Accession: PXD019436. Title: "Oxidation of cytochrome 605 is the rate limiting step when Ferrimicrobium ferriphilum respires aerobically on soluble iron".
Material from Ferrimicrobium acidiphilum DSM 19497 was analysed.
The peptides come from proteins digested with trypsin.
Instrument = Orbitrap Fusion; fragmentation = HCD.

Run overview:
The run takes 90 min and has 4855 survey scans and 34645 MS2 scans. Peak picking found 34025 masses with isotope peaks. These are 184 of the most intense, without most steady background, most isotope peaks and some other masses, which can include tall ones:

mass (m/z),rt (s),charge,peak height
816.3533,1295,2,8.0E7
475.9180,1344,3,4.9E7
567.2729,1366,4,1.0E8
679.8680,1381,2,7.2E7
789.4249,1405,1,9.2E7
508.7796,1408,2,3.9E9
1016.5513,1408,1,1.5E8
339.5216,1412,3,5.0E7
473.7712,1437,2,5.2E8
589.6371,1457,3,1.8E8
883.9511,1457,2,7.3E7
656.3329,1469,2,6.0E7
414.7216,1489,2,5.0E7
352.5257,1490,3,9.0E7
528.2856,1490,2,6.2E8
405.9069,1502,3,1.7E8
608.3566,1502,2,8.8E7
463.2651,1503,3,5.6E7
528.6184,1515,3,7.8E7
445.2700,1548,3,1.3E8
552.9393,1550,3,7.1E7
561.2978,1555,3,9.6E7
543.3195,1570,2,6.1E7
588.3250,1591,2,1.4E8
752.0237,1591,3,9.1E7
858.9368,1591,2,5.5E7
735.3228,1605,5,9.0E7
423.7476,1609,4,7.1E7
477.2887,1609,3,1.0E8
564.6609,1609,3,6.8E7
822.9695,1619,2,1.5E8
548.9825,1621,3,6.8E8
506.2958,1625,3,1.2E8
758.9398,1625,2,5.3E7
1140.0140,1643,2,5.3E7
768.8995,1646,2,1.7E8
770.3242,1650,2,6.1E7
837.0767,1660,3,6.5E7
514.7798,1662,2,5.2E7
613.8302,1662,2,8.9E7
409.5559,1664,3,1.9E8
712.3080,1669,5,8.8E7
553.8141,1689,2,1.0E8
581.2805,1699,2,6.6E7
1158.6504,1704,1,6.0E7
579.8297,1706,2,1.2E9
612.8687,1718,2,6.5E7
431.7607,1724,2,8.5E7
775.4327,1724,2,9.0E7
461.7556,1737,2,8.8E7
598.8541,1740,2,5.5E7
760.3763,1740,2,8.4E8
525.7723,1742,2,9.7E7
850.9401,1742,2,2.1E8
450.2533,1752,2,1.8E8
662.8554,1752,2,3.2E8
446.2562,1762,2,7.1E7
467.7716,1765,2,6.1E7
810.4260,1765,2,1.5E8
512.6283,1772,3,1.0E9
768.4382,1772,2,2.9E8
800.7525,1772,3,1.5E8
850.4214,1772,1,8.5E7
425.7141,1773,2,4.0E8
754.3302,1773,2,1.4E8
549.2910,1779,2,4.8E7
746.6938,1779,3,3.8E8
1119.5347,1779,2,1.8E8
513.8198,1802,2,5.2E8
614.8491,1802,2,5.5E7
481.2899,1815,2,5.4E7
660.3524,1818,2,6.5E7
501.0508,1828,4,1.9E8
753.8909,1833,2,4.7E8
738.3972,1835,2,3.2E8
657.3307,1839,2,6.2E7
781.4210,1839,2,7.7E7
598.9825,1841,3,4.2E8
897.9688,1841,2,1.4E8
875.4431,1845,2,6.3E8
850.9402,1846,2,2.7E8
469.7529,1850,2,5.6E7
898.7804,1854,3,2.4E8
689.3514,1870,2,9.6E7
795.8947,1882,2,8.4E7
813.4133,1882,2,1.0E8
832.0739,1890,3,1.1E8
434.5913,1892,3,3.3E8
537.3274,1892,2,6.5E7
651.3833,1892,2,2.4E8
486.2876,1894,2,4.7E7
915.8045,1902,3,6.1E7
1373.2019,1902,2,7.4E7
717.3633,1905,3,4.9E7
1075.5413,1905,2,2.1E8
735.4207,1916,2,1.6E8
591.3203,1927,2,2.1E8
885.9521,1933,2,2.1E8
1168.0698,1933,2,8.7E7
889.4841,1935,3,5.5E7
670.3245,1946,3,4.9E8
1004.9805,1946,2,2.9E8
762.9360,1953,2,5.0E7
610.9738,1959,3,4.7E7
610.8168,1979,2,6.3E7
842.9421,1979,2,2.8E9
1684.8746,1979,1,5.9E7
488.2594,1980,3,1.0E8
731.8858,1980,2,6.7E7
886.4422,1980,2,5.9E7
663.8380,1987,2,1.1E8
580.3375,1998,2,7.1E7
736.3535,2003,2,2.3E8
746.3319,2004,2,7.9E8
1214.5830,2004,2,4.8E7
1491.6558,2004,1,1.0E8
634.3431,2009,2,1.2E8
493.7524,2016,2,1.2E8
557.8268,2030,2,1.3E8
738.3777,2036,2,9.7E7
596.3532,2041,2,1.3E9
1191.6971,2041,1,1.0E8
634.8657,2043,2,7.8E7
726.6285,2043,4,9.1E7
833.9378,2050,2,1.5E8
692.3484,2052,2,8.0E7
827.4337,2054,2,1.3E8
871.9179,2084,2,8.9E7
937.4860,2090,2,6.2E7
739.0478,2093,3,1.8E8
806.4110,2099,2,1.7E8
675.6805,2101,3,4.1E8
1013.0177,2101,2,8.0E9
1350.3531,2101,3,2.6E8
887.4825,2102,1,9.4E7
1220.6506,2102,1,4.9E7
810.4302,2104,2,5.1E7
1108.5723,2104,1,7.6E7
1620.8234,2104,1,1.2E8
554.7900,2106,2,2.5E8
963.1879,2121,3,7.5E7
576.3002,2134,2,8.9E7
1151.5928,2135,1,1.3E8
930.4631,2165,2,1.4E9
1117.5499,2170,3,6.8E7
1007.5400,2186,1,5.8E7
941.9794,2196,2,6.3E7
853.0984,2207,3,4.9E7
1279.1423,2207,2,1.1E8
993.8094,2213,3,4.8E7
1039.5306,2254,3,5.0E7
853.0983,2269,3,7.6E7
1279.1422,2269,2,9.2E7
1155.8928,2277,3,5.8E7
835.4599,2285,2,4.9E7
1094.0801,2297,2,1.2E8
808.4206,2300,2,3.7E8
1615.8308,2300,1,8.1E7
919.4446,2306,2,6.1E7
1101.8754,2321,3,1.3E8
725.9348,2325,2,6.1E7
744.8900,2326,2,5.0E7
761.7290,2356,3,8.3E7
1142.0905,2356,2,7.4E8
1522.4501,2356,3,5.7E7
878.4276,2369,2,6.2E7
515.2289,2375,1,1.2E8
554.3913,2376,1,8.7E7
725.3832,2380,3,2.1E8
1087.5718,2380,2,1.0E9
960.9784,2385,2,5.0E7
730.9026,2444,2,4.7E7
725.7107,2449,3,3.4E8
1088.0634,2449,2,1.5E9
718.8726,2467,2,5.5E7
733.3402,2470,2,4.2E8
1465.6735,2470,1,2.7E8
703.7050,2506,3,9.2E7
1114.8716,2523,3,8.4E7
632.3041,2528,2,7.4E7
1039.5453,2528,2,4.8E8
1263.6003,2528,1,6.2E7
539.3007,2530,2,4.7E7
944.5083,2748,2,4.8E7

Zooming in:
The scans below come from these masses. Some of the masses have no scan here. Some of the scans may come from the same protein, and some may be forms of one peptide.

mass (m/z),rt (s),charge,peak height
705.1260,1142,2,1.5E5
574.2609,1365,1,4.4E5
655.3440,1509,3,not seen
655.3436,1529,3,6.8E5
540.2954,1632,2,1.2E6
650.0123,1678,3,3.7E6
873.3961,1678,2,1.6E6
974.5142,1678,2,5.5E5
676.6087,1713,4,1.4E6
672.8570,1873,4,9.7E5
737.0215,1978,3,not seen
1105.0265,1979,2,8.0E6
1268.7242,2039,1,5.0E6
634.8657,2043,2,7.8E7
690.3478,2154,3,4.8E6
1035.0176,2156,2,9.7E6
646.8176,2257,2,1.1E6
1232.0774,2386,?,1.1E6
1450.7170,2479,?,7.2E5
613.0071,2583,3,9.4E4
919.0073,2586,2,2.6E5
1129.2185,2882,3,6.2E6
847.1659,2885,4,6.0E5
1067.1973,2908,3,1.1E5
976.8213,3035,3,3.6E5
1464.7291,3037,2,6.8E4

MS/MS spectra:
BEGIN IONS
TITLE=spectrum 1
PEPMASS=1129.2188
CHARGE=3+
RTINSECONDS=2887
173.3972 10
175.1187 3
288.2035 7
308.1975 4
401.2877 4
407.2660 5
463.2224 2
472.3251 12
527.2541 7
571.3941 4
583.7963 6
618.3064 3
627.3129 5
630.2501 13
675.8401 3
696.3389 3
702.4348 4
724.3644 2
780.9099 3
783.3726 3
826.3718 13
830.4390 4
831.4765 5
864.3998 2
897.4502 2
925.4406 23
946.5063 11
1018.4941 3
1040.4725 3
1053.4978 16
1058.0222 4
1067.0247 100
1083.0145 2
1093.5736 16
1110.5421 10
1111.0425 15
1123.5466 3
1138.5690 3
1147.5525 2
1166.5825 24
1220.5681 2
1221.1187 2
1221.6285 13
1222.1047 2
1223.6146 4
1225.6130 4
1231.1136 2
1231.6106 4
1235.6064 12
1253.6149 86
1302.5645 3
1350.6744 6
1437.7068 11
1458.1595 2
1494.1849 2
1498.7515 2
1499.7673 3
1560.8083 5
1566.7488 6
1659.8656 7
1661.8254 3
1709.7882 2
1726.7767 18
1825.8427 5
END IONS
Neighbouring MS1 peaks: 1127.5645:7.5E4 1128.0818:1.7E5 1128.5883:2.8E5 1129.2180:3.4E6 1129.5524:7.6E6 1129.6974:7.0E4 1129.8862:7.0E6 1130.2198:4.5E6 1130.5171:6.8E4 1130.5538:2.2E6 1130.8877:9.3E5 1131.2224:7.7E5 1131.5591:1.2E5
Rank 1: ADDRGDPVVQLSPPLVC[Carbamidomethyl]ESEQFDEMVAILR
Estimated confidence: 99%
Fragment assignments: y18++ = 1067.0247, b12 = 1253.6149, b11 = 1166.5825, b9 = 925.4406, y14 = 1726.7767, y9 = 1093.5736, b10 = 1053.4978, y19++ iso1 = 1111.0425, y10 = 1221.6285, b8 = 826.3718, b6 = 630.2501, b12-H2O = 1235.6064, y4 = 472.3251, y8 = 946.5063, y12 = 1437.7068, y19++ = 1110.5421, y2 = 288.2035, b10++ = 527.2541, b16 = 1659.8656, y13 = 1566.7488, b11++ = 583.7963, b13 = 1350.6744, int PPLV = 407.2660, y15 = 1825.8427, b12++ = 627.3129, y7 = 831.4765, b15 = 1560.8083, y6 = 702.4348, y5 = 571.3941, y18-H2O++ = 1058.0222, int PPL = 308.1975, y3 = 401.2877, y21++ iso1 = 1231.6106, b16++ = 830.4390, a12 = 1225.6130, b12-H2O++ = 618.3064, b13++ = 675.8401, int PPLVC[Carbamidomethyl]E = 696.3389, y1 = 175.1187, b19++ = 1018.4941, precursor-NH3+++ = 1123.5466, b15++ = 780.9099, y21++ = 1231.1136, a9 = 897.4502, b9++ = 463.2224, b22++ = 1220.5681, b20++ = 1083.0145, y21-H2O++ = 1222.1047, b14++ = 724.3644

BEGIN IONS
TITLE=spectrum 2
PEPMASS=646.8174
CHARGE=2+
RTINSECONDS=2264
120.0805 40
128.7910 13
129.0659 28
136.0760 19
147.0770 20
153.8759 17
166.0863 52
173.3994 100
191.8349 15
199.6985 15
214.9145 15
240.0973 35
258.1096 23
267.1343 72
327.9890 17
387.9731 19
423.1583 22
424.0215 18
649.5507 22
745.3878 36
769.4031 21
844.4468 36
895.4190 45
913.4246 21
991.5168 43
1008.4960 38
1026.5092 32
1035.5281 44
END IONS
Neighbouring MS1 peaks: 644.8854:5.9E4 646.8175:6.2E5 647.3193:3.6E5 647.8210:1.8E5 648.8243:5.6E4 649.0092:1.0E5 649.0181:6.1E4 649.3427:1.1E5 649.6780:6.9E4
Rank 1: EQNSFLHGITF
Estimated confidence: 85%
Fragment assignments: y2 = 267.1343, y1 = 166.0863, b8-H2O = 895.4190, y9 = 1035.5281, imm(F) = 120.0805, b9-H2O = 1008.4960, b2-H2O = 240.0973, b9 = 1026.5092, b2 = 258.1096, b8 = 913.4246

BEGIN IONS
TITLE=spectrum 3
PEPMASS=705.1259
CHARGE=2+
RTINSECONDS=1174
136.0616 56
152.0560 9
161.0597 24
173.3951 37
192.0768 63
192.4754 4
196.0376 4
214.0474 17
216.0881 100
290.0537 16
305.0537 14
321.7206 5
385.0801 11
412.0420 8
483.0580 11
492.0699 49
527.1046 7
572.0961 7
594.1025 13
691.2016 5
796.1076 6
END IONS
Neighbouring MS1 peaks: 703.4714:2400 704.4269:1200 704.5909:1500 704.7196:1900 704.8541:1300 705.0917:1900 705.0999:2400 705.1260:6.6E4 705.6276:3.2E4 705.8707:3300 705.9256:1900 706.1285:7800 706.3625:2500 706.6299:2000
Rank 1: unknown

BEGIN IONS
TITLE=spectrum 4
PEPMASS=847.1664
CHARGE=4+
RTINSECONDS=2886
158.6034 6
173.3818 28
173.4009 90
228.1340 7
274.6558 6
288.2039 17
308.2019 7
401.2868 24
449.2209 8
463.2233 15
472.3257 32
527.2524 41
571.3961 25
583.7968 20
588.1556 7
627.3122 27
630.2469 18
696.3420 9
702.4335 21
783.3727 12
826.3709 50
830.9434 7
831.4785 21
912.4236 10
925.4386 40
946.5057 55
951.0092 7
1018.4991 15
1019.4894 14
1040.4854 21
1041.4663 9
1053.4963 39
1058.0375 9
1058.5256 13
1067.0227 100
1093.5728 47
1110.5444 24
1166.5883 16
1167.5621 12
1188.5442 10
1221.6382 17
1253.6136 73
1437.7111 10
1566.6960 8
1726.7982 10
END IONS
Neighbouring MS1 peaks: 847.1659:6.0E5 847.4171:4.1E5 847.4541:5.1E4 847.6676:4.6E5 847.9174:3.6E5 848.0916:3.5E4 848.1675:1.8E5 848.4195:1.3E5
Same neutral mass as scan 1, at another charge and at about the same time. Recurring here: that scan's y7, y8, y9, y10, y12, y14, y18++ and y19++.
Rank 1: ADDRGDPVVQLSPPLVC[Carbamidomethyl]ESEQFDEMVAILR
Estimated confidence: 99%
Fragment assignments: y18++ = 1067.0227, b12 = 1253.6136, y8 = 946.5057, b8 = 826.3709, y9 = 1093.5728, b10++ = 527.2524, b9 = 925.4386, b10 = 1053.4963, y4 = 472.3257, b12++ = 627.3122, y5 = 571.3961, y19++ = 1110.5444, y3 = 401.2868, y7 = 831.4785, y6 = 702.4335, b11++ = 583.7968, b6 = 630.2469, y2 = 288.2039, y10 = 1221.6382, b11 = 1166.5883, b9++ = 463.2233, b19++ = 1018.4991, y12 = 1437.7111, y14 = 1726.7982, int PPLVC[Carbamidomethyl]E = 696.3420, int VQ = 228.1340

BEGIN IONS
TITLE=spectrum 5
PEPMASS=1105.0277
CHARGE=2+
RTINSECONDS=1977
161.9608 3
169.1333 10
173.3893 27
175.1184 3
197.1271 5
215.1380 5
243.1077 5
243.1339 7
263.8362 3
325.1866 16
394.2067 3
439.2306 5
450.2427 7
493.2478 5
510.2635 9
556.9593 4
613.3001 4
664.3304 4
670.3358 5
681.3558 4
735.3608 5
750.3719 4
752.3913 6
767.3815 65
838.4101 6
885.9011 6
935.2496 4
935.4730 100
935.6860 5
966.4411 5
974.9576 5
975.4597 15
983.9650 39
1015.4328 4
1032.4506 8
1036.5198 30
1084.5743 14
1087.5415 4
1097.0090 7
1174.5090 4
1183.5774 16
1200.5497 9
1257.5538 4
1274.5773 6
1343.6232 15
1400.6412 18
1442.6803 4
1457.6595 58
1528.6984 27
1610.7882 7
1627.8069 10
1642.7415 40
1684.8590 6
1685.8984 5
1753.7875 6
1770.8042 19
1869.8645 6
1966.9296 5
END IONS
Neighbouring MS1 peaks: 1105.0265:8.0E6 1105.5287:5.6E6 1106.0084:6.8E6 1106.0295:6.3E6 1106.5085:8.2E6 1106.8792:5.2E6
Rank 1: LEPVQNAGGC[Carbamidomethyl]FTPAPGYFQR
Estimated confidence: 99%
Fragment assignments: y8 = 935.4730, y6 = 767.3815, y13 = 1457.6595, y15 = 1642.7415, y18++ = 983.9650, y9 = 1036.5198, y14 = 1528.6984, y16 = 1770.8042, y12 = 1400.6412, y10 = 1183.5774, int PVQ = 325.1866, y11 = 1343.6232, y18-NH3++ = 975.4597, int PV-CO = 169.1333, int PVQNA = 510.2635, b2 = 243.1339, y3 = 450.2427, y16-NH3 = 1753.7875, y17 = 1869.8645, y16++ = 885.9011, y7 = 838.4101, b7 = 752.3913, b12 = 1274.5773, int PV = 197.1271, int QN = 243.1077, int PVQN = 439.2306, a2 = 215.1380, y5 = 670.3358, y18 = 1966.9296, y18-H2O++ = 974.9576, b7-NH3 = 735.3608, b12-NH3 = 1257.5538, b14 = 1442.6803, b6-NH3 = 664.3304, y4 = 613.3001, b6 = 681.3558, y1 = 175.1184

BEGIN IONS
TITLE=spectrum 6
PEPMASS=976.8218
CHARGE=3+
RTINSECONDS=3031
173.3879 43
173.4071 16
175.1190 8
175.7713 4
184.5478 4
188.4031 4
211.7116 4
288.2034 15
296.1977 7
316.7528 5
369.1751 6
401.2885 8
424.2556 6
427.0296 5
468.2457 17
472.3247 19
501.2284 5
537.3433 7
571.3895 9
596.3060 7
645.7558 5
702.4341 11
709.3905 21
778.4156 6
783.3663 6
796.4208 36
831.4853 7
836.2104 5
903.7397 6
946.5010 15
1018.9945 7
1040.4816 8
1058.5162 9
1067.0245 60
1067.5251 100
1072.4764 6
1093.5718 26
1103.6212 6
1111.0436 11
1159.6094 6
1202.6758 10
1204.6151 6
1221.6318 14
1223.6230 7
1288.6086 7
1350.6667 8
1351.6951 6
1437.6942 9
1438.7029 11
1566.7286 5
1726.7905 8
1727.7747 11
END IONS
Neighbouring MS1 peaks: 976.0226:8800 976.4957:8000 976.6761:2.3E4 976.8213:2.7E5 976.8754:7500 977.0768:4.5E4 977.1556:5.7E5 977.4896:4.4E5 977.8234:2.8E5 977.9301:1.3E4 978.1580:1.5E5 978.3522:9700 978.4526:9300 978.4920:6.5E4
Relative to scan 1, this peptide measures about 457.19 Da lighter. Recurring here: scan 1's y7, y8, y9, y10, y12, y13, y14 and y18++. Shifted by that mass: scan 1's b8 to 369.1751 (b4 here), b9 to 468.2457 (b5 here), b10 to 596.3060 (b6 here), b11 to 709.3905 (b7 here), b12 to 796.4208 (b8 here).
Rank 1: GDPVVQLSPPLVC[Carbamidomethyl]ESEQFDEMVAILR
Estimated confidence: 99%
Fragment assignments: y18++ iso1 = 1067.5251, y18++ = 1067.0245, b8 = 796.4208, y9 = 1093.5718, b7 = 709.3905, y4 = 472.3247, b5 = 468.2457, y8 = 946.5010, y2 = 288.2034, y10 = 1221.6318, y6 = 702.4341, y12 iso1 = 1438.7029, b12 = 1202.6758, y5 = 571.3895, y18-NH3++ = 1058.5162, y12 = 1437.6942, y14 = 1726.7905, y3 = 401.2885, y11 = 1350.6667, y1 = 175.1190, y7 = 831.4853, int PVV = 296.1977, int PVVQL = 537.3433, b6 = 596.3060, y10-NH3 = 1204.6151, b8-H2O = 778.4156, b4 = 369.1751, int PVVQ = 424.2556, b11 = 1103.6212, y13 = 1566.7286

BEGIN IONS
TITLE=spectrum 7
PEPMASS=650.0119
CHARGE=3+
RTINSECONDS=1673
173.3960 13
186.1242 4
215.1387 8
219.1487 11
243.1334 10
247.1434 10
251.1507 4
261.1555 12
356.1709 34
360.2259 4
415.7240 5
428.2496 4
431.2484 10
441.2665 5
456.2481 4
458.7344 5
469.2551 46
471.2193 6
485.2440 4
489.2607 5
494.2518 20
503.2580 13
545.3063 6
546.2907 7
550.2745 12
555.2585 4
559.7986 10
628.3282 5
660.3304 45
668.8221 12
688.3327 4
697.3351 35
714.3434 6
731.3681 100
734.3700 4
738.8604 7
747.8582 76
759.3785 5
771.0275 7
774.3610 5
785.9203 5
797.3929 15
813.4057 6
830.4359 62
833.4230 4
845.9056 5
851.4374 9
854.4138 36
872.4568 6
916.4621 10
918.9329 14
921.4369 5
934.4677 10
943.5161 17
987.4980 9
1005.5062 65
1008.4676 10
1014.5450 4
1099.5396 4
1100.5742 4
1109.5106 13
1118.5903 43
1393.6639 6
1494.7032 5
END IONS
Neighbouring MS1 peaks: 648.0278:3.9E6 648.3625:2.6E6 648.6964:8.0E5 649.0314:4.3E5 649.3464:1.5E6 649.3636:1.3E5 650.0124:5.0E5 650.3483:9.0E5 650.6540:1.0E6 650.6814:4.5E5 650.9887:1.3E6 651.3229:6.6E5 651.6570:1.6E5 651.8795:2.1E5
Rank 1: VFMKPETTALVANN[Deamidated]AVNK
Estimated confidence: 65%
Competing matches: VFMKPETTALVAN[Deamidated]NAVNK, probability 30%
These differ only in where the modification sits.
Fragment assignments under the best match: y7 = 731.3681, b9 = 1005.5062, y8 = 830.4359, y6 = 660.3304, b10 = 1118.5903, b9-H2O++ = 494.2518, y9 = 943.5161, b9++ = 503.2580, y2 = 261.1555, a2 = 219.1487, b8 = 934.4677, b10++ = 559.7986, b8-H2O = 916.4621, b2 = 247.1434, b9-H2O = 987.4980, y16++ = 851.4374, y5 = 546.2907, y8-NH3 = 813.4057, y7-NH3 = 714.3434, b14++ = 759.3785, y8++ = 415.7240, y15++ = 785.9203, b8-H2O++ = 458.7344, b7 = 833.4230, y3 = 360.2259, int KPET = 456.2481, b10-H2O = 1100.5742, y10 = 1014.5450

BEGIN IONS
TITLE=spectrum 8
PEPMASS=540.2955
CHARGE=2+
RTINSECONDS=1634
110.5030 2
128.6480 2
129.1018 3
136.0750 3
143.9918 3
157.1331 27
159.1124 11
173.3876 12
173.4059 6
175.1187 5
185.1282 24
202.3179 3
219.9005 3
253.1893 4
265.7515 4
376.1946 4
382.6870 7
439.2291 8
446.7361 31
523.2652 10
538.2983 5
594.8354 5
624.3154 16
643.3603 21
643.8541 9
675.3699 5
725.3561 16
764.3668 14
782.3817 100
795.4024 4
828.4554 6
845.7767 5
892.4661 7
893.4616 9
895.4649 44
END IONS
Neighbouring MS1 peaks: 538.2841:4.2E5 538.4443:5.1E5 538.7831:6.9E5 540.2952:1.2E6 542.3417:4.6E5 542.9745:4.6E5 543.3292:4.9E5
Rank 1: ALIGTTFSNR
Estimated confidence: 99%
Fragment assignments: y7 = 782.3817, y8 = 895.4649, a2 = 157.1331, b2 = 185.1282, y5 = 624.3154, y6 = 725.3561, y7-H2O = 764.3668, y4 = 523.2652, y8-H2O++ = 439.2291, y7-H2O++ = 382.6870, y1 = 175.1187, y3 = 376.1946

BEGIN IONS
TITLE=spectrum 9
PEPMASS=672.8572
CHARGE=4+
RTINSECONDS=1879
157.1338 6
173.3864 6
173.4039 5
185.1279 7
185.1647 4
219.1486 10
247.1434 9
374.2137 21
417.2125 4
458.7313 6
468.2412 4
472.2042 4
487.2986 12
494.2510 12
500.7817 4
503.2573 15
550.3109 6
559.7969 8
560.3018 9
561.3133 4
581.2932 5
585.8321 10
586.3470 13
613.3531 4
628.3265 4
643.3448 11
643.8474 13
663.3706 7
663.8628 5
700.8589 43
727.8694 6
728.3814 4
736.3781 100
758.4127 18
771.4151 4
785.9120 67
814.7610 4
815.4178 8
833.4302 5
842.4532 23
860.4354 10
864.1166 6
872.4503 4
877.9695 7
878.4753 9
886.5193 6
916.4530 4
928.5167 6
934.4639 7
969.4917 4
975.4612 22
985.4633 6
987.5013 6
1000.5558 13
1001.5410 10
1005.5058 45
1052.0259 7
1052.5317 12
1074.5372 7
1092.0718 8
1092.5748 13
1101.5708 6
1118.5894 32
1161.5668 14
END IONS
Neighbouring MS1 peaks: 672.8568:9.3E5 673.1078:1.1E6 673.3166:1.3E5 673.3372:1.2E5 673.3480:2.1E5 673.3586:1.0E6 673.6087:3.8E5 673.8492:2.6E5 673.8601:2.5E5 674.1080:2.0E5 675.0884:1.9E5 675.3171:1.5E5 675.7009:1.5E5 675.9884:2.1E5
Rank 1: VFMKPETTALVAN[Deamidated]N[Deamidated]AVNKGDVLGAAR
Estimated confidence: 99%
Fragment assignments: y15++ = 736.3781, y16++ = 785.9120, b9 = 1005.5058, y14++ = 700.8589, b10 = 1118.5894, y17++ = 842.4532, y4 = 374.2137, y8 = 758.4127, b9++ = 503.2573, y22++ iso1 = 1092.5748, y10 = 1000.5558, y13++ iso1 = 643.8474, y5 = 487.2986, b20++ iso1 = 1052.5317, b9-H2O++ = 494.2510, y13++ = 643.3448, y12++ = 585.8321, a2 = 219.1486, y18++ iso1 = 878.4753, b2 = 247.1434, b10++ iso1 = 560.3018, b7-H2O = 815.4178, b10++ = 559.7969, y22++ = 1092.0718, b8 = 934.4639, int AL = 185.1279, b20++ = 1052.0259, y18++ = 877.9695, b9-H2O = 987.5013, b8-H2O++ = 458.7313, y9 = 886.5193, y11++ = 550.3109, b21++ = 1101.5708, int AL-CO = 157.1338, y15-NH3++ = 727.8694, b7 = 833.4302, y10++ = 500.7817, y22+++ = 728.3814, b7++ = 417.2125, y24+++ = 814.7610, b8-H2O = 916.4530

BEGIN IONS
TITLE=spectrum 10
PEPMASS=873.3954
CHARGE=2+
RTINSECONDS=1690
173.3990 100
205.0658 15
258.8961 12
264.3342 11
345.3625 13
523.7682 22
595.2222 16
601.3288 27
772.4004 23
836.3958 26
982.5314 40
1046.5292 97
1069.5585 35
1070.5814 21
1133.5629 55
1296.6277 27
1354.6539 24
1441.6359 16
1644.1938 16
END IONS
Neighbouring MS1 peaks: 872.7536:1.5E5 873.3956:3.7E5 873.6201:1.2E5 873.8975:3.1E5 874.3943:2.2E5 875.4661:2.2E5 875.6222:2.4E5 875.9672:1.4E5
Rank 1: GM[Oxidation]TSGYSPIGAM[Oxidation]LASDR
Estimated confidence: 90%
Fragment assignments: y10 = 1046.5292, y11 = 1133.5629, y10-CH4SO = 982.5314, y11-CH4SO = 1069.5585, y12 = 1296.6277, y8 = 836.3958, y8-CH4SO = 772.4004, y10++ = 523.7682, b6-H2O = 595.2222, b2 = 205.0658

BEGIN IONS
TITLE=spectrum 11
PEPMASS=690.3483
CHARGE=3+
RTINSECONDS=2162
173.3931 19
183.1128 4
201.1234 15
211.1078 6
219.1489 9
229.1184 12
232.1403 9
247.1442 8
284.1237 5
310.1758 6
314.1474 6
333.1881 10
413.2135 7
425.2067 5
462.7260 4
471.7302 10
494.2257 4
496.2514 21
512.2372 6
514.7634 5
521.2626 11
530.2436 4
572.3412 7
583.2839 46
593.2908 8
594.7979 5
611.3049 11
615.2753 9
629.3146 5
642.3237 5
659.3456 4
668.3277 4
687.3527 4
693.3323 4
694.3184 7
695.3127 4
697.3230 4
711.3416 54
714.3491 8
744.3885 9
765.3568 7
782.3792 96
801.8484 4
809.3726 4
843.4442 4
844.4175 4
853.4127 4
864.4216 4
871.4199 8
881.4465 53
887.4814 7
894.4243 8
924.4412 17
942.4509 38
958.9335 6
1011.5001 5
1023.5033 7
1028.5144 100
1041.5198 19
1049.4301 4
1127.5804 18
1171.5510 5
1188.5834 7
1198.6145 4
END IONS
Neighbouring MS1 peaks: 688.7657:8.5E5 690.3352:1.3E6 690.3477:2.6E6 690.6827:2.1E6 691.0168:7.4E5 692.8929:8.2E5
Rank 1: EVVDSVGANAVFVAQSYTGR
Estimated confidence: 99%
Fragment assignments: y9 = 1028.5144, y7 = 782.3792, y6 = 711.3416, y8 = 881.4465, y5 = 583.2839, b10 = 942.4509, y4 = 496.2514, b11 = 1041.5198, y10 = 1127.5804, b10-H2O = 924.4412, a2 = 201.1234, b2 = 229.1184, b6-H2O = 611.3049, y3 = 333.1881, int VF-CO = 219.1489, y2 = 232.1403, int VF = 247.1442, b9 = 871.4199, b12 = 1188.5834, b11-H2O = 1023.5033, y6-NH3 = 694.3184, y7-NH3 = 765.3568, b5-H2O = 512.2372, b2-H2O = 211.1078, b3-H2O = 310.1758, int GANA = 314.1474, b6 = 629.3146, y9++ = 514.7634, b4-H2O = 425.2067, y6-H2O = 693.3323, y11 = 1198.6145, y8-NH3 = 864.4216, b7-H2O = 668.3277, b5 = 530.2436, b9-H2O = 853.4127

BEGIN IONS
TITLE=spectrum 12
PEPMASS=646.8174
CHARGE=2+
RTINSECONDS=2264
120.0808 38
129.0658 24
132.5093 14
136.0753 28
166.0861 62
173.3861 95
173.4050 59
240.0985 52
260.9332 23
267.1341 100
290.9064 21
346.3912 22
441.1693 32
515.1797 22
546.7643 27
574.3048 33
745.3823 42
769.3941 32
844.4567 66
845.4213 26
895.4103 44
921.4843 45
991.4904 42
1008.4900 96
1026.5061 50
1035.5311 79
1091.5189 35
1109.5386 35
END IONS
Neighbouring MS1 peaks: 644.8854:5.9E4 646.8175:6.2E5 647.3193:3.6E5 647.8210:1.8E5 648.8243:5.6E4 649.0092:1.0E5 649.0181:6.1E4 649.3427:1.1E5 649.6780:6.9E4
Same precursor as scan 2 and at about the same time. Recurring here: that scan's b9, y1, y2 and y9.
Rank 1: EQNSFLHGITF
Estimated confidence: 99%
Fragment assignments: y2 = 267.1341, b9-H2O = 1008.4900, y9 = 1035.5311, y1 = 166.0861, b2-H2O = 240.0985, b9 = 1026.5061, y8 = 921.4843, b8-H2O = 895.4103, imm(F) = 120.0808, b10-H2O = 1109.5386, y5 = 574.3048, b4-H2O = 441.1693

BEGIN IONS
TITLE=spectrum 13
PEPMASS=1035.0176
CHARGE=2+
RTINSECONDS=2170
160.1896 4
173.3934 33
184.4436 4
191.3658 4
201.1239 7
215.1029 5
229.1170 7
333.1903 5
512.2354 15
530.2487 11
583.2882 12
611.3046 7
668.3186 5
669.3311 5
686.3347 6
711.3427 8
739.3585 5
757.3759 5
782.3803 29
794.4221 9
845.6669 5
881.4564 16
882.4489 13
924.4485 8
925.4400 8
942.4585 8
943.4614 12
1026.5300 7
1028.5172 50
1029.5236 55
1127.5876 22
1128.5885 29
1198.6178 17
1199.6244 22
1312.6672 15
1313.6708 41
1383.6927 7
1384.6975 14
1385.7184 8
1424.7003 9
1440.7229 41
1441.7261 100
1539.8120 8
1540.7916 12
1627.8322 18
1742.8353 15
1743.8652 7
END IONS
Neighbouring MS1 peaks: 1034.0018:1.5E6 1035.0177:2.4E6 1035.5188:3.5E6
The same neutral mass as scan 11, in a different charge state and at about the same time. Shared peaks include scan 11's y3, y5, y6, y7, y8, y9, y10 and y11.
Rank 1: EVVDSVGANAVFVAQSYTGR
Estimated confidence: 99%
Fragment assignments: y9 iso1 = 1029.5236, y9 = 1028.5172, y14 = 1440.7229, y7 = 782.3803, y10 iso1 = 1128.5885, y11 iso1 = 1199.6244, y10 = 1127.5876, y11 = 1198.6178, y8 = 881.4564, b5-H2O = 512.2354, y12 = 1312.6672, y5 = 583.2882, b5 = 530.2487, y6 = 711.3427, b10-NH3 = 925.4400, b10-H2O = 924.4485, b10 = 942.4585, y15 = 1539.8120, b2 = 229.1170, y13 = 1383.6927, b6-H2O = 611.3046, a2 = 201.1239, b7 = 686.3347, b8-H2O = 739.3585, b7-H2O = 668.3186, y3 = 333.1903, b8 = 757.3759, int VD = 215.1029

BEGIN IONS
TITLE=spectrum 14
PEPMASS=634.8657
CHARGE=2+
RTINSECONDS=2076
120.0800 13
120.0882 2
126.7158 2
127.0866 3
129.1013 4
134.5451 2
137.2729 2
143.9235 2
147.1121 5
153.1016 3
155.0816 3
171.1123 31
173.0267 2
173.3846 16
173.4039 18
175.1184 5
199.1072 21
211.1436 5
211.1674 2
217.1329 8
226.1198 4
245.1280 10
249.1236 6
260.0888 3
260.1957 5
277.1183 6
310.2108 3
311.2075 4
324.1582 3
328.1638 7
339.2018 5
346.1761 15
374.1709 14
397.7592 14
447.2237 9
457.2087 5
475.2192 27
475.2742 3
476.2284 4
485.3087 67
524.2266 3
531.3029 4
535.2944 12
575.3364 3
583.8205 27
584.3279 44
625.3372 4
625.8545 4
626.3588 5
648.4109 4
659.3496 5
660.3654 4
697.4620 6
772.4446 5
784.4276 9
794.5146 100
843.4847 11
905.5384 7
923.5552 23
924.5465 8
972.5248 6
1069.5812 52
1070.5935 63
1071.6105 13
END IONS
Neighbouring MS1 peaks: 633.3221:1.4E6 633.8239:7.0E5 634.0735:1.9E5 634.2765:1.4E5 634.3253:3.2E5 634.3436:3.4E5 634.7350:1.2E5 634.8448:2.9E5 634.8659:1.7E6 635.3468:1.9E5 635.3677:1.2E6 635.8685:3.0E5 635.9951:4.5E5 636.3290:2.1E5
Rank 1: TPFEPLVPGAIK
Estimated confidence: 99%
Fragment assignments: y8 = 794.5146, y5 = 485.3087, a2 = 171.1123, b4 = 475.2192, y9 = 923.5552, b2 = 199.1072, b3 = 346.1761, y8++ = 397.7592, int PFE = 374.1709, imm(F) = 120.0800, int PF = 245.1280, b7 = 784.4276, a4 = 447.2237, int PF-CO = 217.1329, b3-H2O = 328.1638, y9-H2O = 905.5384, int FE = 277.1183, y7 = 697.4620, int FE-CO = 249.1236, y1 = 147.1121, y2 = 260.1957, precursor-NH3++ = 626.3588, int PL = 211.1436, b4-H2O = 457.2087, int PGAI = 339.2018, precursor-H2O++ = 625.8545, int PGA = 226.1198, y1-H2O = 129.1013, int PG-CO = 127.0866, y11-H2O++ = 575.3364, int PG = 155.0816, int PLV = 310.2108

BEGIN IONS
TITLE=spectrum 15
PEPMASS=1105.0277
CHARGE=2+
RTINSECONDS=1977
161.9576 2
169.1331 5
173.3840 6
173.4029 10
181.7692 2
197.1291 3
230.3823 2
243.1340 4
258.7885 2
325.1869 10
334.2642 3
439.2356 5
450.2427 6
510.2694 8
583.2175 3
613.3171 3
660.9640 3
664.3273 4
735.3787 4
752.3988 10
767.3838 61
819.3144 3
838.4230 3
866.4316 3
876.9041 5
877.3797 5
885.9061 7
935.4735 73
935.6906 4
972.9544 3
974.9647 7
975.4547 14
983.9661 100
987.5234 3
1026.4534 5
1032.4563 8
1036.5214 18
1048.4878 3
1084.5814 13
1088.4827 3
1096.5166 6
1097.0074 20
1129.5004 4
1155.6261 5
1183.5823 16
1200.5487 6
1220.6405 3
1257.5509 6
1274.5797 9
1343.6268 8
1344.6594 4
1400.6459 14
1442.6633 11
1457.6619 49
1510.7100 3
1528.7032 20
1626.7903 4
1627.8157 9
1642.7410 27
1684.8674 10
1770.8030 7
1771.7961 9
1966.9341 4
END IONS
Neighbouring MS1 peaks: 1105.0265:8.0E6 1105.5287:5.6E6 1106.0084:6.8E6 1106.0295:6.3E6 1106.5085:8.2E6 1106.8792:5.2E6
The same precursor as scan 5 and at about the same time. The peaks in common include that scan's y12, y13, y14, y15, y16, y16++, y18 and y18++.
Rank 1: LEPVQNAGGC[Carbamidomethyl]FTPAPGYFQR
Estimated confidence: 99%
Fragment assignments: y18++ = 983.9661, y8 = 935.4735, y6 = 767.3838, y13 = 1457.6619, y15 = 1642.7410, y14 = 1528.7032, y9 = 1036.5214, y10 = 1183.5823, y18-NH3++ = 975.4547, y12 = 1400.6459, b14 = 1442.6633, int PVQ = 325.1869, b7 = 752.3988, y16 iso1 = 1771.7961, b12 = 1274.5797, int PVQNA = 510.2694, y11 = 1343.6268, y16 = 1770.8030, y16++ = 885.9061, y18-H2O++ = 974.9647, y3 = 450.2427, precursor-NH3++ = 1096.5166, b12-NH3 = 1257.5509, y16-NH3++ = 877.3797, int PV-CO = 169.1331, y16-H2O++ = 876.9041, b10 = 1026.4534, y18 = 1966.9341, b7-NH3 = 735.3787, b6-NH3 = 664.3273, b2 = 243.1340, int PV = 197.1291, y14-H2O = 1510.7100, y7 = 838.4230, y19++ = 1048.4878, y4 = 613.3171, b9 = 866.4316

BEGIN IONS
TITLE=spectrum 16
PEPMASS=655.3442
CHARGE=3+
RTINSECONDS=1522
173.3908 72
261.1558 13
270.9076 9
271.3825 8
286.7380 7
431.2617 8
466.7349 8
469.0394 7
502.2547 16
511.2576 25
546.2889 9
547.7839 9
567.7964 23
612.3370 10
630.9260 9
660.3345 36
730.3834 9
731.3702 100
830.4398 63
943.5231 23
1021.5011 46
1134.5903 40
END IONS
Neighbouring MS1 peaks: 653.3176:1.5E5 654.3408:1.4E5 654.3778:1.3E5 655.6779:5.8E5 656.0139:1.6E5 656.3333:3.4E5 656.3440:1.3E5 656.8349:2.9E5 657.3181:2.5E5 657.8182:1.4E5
Rank 1: VFM[Oxidation]KPETTALVANN[Deamidated]AVNK
Estimated confidence: 75%
Competing matches: VFM[Oxidation]KPETTALVAN[Deamidated]NAVNK, probability 10%
These differ only in where the modification sits.
Fragment assignments under the best match: y7 = 731.3702, y8 = 830.4398, b9 = 1021.5011, b10 = 1134.5903, y6 = 660.3345, b9++ = 511.2576, b10++ = 567.7964, y9 = 943.5231, b9-H2O++ = 502.2547, y2 = 261.1558, y5 = 546.2889, b8-H2O++ = 466.7349, y4 = 431.2617

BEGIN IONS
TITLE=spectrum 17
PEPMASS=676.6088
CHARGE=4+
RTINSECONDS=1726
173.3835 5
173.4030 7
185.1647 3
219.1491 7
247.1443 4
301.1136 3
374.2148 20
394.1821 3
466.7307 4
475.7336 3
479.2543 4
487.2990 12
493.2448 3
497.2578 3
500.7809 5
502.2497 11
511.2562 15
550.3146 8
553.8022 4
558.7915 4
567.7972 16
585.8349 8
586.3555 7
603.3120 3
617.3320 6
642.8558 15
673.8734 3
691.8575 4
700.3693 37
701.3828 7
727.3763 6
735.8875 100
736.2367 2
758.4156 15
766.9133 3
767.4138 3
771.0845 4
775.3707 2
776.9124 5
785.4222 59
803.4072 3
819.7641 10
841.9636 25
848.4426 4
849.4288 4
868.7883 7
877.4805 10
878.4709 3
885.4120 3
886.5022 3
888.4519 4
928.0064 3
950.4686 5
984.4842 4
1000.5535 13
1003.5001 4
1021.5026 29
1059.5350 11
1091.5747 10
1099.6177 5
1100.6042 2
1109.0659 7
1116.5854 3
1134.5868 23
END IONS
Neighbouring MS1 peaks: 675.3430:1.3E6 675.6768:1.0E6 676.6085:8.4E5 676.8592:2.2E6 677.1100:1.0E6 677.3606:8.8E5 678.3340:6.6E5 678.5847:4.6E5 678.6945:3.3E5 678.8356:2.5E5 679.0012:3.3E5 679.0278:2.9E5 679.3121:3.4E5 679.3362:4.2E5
Relative to scan 9, the neutral mass is about 15.01 Da heavier. The peaks in common include that scan's b2, y4, y5, y8, y10, y10++, y11++ and y12++. Shifted by that mass, divided by the ion's charge: scan 9's b20++ to 1059.5350, b21++ to 1109.0659, y24+++ to 819.7641.
Rank 1: VFM[Oxidation]KPETTALVAN[Deamidated]NAVNKGDVLGAAR
Estimated confidence: 90%
Competing matches: VFM[Oxidation]KPETTALVANN[Deamidated]AVNKGDVLGAAR, probability 5%
These differ only in where the modification sits.
Fragment assignments under the best match: y15++ = 735.8875, y16++ = 785.4222, y14++ = 700.3693, b9 = 1021.5026, y17++ = 841.9636, b10 = 1134.5868, y4 = 374.2148, b10++ = 567.7972, y13++ = 642.8558, y8 = 758.4156, b9++ = 511.2562, y10 = 1000.5535, y5 = 487.2990, b9-H2O++ = 502.2497, b20++ = 1059.5350, y24+++ = 819.7641, y18++ = 877.4805, y22++ = 1091.5747, y12++ = 585.8349, y11++ = 550.3146, a2 = 219.1491, b21++ = 1109.0659, y25+++ = 868.7883, b11++ = 617.3320, y15-NH3++ = 727.3763, y16-NH3++ = 776.9124, y11 = 1099.6177, b8 = 950.4686, y10++ = 500.7809, b10-H2O++ = 558.7915, b8-H2O++ = 466.7307, b9-H2O = 1003.5001, b2 = 247.1443, y14-NH3++ = 691.8575, y19++ = 928.0064, b10-H2O = 1116.5854, int AN[Deamidated]N = 301.1136, b3 = 394.1821, b8++ = 475.7336

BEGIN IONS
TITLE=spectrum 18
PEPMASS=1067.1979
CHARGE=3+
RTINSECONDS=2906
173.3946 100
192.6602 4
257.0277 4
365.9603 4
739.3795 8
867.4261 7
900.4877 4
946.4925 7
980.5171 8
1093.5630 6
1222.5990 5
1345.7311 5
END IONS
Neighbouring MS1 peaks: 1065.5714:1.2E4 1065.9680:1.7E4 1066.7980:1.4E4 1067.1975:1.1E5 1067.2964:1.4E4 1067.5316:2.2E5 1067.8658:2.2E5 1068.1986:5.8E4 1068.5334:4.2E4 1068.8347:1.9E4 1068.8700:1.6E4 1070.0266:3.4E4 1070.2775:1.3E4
Against scan 1, this peptide measures about 186.06 Da lighter. Recurring here: that scan's y8 and y9. Shifted by that mass: scan 1's b9 to 739.3795 (b7 here), b10 to 867.4261 (b8 here), b11 to 980.5171 (b9 here).
Rank 1: DRGDPVVQLSPPLVC[Carbamidomethyl]ESEQFDEMVAILR
Estimated confidence: 60%
Fragment assignments: b9 = 980.5171, b7 = 739.3795, b8 = 867.4261, y8 = 946.4925, y9 = 1093.5630, y21-NH3++ = 1222.5990

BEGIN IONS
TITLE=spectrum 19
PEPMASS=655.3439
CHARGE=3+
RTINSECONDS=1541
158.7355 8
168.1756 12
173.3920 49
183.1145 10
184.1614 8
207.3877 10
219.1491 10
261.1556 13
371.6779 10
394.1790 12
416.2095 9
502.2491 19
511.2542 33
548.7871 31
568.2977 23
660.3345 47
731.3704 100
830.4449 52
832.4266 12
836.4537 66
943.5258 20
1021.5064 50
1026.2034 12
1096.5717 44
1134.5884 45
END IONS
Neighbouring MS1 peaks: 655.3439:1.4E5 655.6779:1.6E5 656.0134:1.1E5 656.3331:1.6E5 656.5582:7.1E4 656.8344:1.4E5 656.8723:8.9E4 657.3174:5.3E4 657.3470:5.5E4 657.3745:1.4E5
Rank 1: VFM[Oxidation]KPETTALVANN[Deamidated]AVNK
Estimated confidence: 45%
Competing matches: VFM[Oxidation]KPETTALVAN[Deamidated]NAVNK, probability 40%
These differ only in where the modification sits.
Fragment assignments under the best match: y7 = 731.3704, y8 = 830.4449, b9 = 1021.5064, y6 = 660.3345, b10 = 1134.5884, b9++ = 511.2542, y9 = 943.5258, b9-H2O++ = 502.2491, y2 = 261.1556, b3 = 394.1790, a2 = 219.1491, b7-H2O++ = 416.2095

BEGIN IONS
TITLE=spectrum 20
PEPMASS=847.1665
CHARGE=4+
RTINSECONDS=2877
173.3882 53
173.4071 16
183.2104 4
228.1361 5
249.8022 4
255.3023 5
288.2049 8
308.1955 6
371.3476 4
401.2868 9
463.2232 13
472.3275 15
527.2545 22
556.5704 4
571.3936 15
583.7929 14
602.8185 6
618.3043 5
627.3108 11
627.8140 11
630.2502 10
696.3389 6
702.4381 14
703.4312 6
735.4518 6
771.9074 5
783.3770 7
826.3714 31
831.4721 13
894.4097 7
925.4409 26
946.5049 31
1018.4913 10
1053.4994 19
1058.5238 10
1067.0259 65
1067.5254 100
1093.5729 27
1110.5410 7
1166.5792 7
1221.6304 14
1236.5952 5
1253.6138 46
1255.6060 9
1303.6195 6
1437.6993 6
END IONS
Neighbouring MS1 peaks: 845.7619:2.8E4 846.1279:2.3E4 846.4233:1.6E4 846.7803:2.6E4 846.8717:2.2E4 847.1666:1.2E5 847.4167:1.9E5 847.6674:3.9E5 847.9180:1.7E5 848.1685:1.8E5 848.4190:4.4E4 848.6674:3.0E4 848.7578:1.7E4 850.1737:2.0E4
Same precursor as scan 4 and at about the same time. Recurring here: that scan's y6, y7, y8, y9, y10, y12, y18++ and y19++.
Rank 1: ADDRGDPVVQLSPPLVC[Carbamidomethyl]ESEQFDEMVAILR
Estimated confidence: 99%
Fragment assignments: y18++ iso1 = 1067.5254, y18++ = 1067.0259, b12 = 1253.6138, y8 = 946.5049, b8 = 826.3714, y9 = 1093.5729, b9 = 925.4409, b10++ = 527.2545, b10 = 1053.4994, y4 = 472.3275, y5 = 571.3936, y10 = 1221.6304, y6 = 702.4381, b11++ = 583.7929, b9++ = 463.2232, y7 = 831.4721, b12++ iso1 = 627.8140, b12++ = 627.3108, b19++ = 1018.4913, b6 = 630.2502, y3 = 401.2868, y2 = 288.2049, y19++ = 1110.5410, b11 = 1166.5792, int PPLVC[Carbamidomethyl]E = 696.3389, int PPL = 308.1955, y12 = 1437.6993, b12-NH3 = 1236.5952, b12-H2O++ = 618.3043, b15-H2O++ = 771.9074, int VQ = 228.1361

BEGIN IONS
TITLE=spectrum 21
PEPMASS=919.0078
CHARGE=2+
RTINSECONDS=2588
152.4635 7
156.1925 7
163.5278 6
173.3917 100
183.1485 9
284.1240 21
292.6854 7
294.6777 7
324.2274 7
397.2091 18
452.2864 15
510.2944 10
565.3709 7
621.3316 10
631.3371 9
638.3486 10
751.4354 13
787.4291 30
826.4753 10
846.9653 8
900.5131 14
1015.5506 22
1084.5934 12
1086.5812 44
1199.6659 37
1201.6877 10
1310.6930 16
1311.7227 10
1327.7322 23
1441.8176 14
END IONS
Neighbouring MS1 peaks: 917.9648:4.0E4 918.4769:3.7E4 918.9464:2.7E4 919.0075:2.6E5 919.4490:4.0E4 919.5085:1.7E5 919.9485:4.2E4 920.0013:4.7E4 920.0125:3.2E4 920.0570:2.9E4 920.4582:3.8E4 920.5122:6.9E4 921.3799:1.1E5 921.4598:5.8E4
Rank 1: DAPILQIADLGVVADAQK
Estimated confidence: 99%
Fragment assignments: y11 = 1086.5812, y12 = 1199.6659, y8 = 787.4291, y13 = 1327.7322, y10 = 1015.5506, b3 = 284.1240, b4 = 397.2091, y13-NH3 = 1310.6930, int PILQ = 452.2864, y9 = 900.5131, b7 = 751.4354, b6 = 638.3486, b6-NH3 = 621.3316, b5 = 510.2944, y6 = 631.3371, int PILQI = 565.3709, int PIL = 324.2274

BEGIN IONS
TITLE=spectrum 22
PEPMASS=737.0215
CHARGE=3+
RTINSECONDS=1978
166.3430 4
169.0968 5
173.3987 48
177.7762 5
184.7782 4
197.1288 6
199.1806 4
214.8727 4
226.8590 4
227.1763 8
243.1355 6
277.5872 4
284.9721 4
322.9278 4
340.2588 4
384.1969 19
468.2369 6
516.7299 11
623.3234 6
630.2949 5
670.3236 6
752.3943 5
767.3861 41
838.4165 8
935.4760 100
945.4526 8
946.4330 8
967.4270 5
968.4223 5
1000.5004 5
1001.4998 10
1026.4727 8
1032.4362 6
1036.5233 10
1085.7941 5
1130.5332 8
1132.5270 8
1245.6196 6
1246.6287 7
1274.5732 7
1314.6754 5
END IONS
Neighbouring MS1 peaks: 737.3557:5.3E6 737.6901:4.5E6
Same neutral mass as scan 5, in a different charge state and at about the same time. Shared peaks include scan 5's b2, b7, b12, y5, y6, y7, y8 and y9.
Rank 1: LEPVQNAGGC[Carbamidomethyl]FTPAPGYFQR
Estimated confidence: 90%
Fragment assignments: y8 = 935.4760, y6 = 767.3861, y6++ = 384.1969, y9 = 1036.5233, y7 = 838.4165, b10 = 1026.4727, b12 = 1274.5732, b2 = 243.1355, y8++ = 468.2369, int PV = 197.1288, y5 = 670.3236, int PA = 169.0968, b7 = 752.3943

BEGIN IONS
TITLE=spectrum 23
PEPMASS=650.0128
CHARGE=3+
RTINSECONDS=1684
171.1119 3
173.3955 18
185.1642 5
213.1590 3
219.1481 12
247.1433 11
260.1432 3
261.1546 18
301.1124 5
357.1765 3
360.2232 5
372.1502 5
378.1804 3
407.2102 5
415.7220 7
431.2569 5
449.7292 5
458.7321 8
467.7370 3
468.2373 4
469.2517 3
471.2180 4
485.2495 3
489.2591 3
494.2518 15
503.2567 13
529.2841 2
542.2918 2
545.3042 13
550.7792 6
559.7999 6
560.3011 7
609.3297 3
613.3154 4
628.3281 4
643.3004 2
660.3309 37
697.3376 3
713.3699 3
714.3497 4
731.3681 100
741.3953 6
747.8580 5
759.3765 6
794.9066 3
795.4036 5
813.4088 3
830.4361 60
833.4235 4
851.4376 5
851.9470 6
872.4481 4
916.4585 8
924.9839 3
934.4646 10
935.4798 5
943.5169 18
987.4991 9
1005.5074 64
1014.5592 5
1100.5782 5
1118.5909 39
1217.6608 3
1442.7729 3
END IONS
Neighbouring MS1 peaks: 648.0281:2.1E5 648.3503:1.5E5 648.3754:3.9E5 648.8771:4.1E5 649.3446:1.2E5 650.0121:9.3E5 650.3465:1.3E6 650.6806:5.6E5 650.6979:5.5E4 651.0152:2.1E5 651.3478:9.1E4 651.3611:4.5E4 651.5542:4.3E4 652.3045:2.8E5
Compared with scan 9, the neutral mass is about 740.38 Da lighter. Recurring here: that scan's b2, b7, b8, b9, b9++, b10 and b10++. Shifted by that mass, divided by the ion's charge: that scan's y16++ to 415.7220 (y8++ here).
Rank 1: VFMKPETTALVAN[Deamidated]NAVNK
Estimated confidence: 95%
Fragment assignments: y7 = 731.3681, b9 = 1005.5074, y8 = 830.4361, b10 = 1118.5909, y6 = 660.3309, y9 = 943.5169, y2 = 261.1546, b9-H2O++ = 494.2518, y5 = 545.3042, b9++ = 503.2567, a2 = 219.1481, b2 = 247.1433, b8 = 934.4646, b9-H2O = 987.4991, b8-H2O++ = 458.7321, b8-H2O = 916.4585, y8++ = 415.7220, b10++ iso1 = 560.3011, b14++ = 759.3765, y16++ iso1 = 851.9470, b10++ = 559.7999, int AN[Deamidated]N = 301.1124, y3 = 360.2232, y10 = 1014.5592, b10-H2O = 1100.5782, int LV-CO = 185.1642, y16++ = 851.4376, y4 = 431.2569, b15++ iso1 = 795.4036, y8-NH3++ = 407.2102, int AN[Deamidated]NA = 372.1502, b7 = 833.4235, b8++ iso1 = 468.2373, y7-NH3 = 714.3497, int PETTAL = 613.3154, b8++ = 467.7370, b4-NH3 = 489.2591, b11 = 1217.6608, y8-NH3 = 813.4088, int LV = 213.1590, b3 = 378.1804, b11++ = 609.3297, y14-NH3++ = 713.3699, int MK = 260.1432, int VA = 171.1119, b15++ = 794.9066, y17++ = 924.9839, y6-NH3 = 643.3004

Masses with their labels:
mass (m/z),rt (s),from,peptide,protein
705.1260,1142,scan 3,unassigned,-
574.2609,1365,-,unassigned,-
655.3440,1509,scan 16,VFM[Oxidation]KPETTALVANN[Deamidated]AVNK (site uncertain),moaC
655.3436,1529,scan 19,VFM[Oxidation]KPETTALVANN[Deamidated]AVNK (site uncertain),moaC
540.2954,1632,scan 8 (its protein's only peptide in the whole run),ALIGTTFSNR,Glycosyltransferase RgtA/B/C/D-like domain-containing protein (A0A0D8FUW1) (rests on one peptide)
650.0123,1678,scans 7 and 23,VFMKPETTALVAN[Deamidated]NAVNK,moaC
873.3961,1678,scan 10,GM[Oxidation]TSGYSPIGAM[Oxidation]LASDR,bioK1
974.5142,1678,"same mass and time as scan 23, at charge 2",VFMKPETTALVAN[Deamidated]NAVNK,moaC
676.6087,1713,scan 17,VFM[Oxidation]KPETTALVAN[Deamidated]NAVNKGDVLGAAR (site uncertain),moaC
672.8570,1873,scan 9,VFMKPETTALVAN[Deamidated]N[Deamidated]AVNKGDVLGAAR,moaC
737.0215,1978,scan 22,LEPVQNAGGC[Carbamidomethyl]FTPAPGYFQR,bioK1
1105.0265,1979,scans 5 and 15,LEPVQNAGGC[Carbamidomethyl]FTPAPGYFQR,bioK1
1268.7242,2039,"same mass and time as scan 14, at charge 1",TPFEPLVPGAIK,bioK1
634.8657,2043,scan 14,TPFEPLVPGAIK,bioK1
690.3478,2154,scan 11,EVVDSVGANAVFVAQSYTGR,etfA
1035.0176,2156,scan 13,EVVDSVGANAVFVAQSYTGR,etfA
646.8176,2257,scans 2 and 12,EQNSFLHGITF,bioK1
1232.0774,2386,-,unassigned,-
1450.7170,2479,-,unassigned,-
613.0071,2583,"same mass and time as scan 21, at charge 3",DAPILQIADLGVVADAQK,etfA
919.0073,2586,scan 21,DAPILQIADLGVVADAQK,etfA
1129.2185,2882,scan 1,ADDRGDPVVQLSPPLVC[Carbamidomethyl]ESEQFDEMVAILR,bioK1
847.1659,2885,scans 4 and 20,ADDRGDPVVQLSPPLVC[Carbamidomethyl]ESEQFDEMVAILR,bioK1
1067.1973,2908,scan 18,DRGDPVVQLSPPLVC[Carbamidomethyl]ESEQFDEMVAILR (uncertain),"bioK1, if the peptide is right"
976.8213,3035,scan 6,GDPVVQLSPPLVC[Carbamidomethyl]ESEQFDEMVAILR,bioK1
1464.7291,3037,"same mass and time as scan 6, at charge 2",GDPVVQLSPPLVC[Carbamidomethyl]ESEQFDEMVAILR,bioK1

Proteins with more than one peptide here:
- Scans 1, 2, 4, 5, 6, 10, 12, 14, 15, 20 and 22: 6 peptides of L-lysine--8-amino-7-oxononanoate transaminase (bioK1, A0A0D8FYE0). These scans cover residues 166-177, 220-239, 284-300, 308-318 and 414-443 of its 453 residues. Scan 18 may belong here too.
- Scans 7, 9, 16, 17, 19 and 23: 2 peptides of Cyclic pyranopterin monophosphate synthase (moaC, A0A0D8FXC7). These scans cover residues 36-61 of its 161 residues.
- Scans 11, 13 and 21: 2 peptides of Electron transfer flavoprotein subunit alpha (etfA, A0A0D8FSW0). These scans cover residues 79-98 and 291-308 of its 323 residues.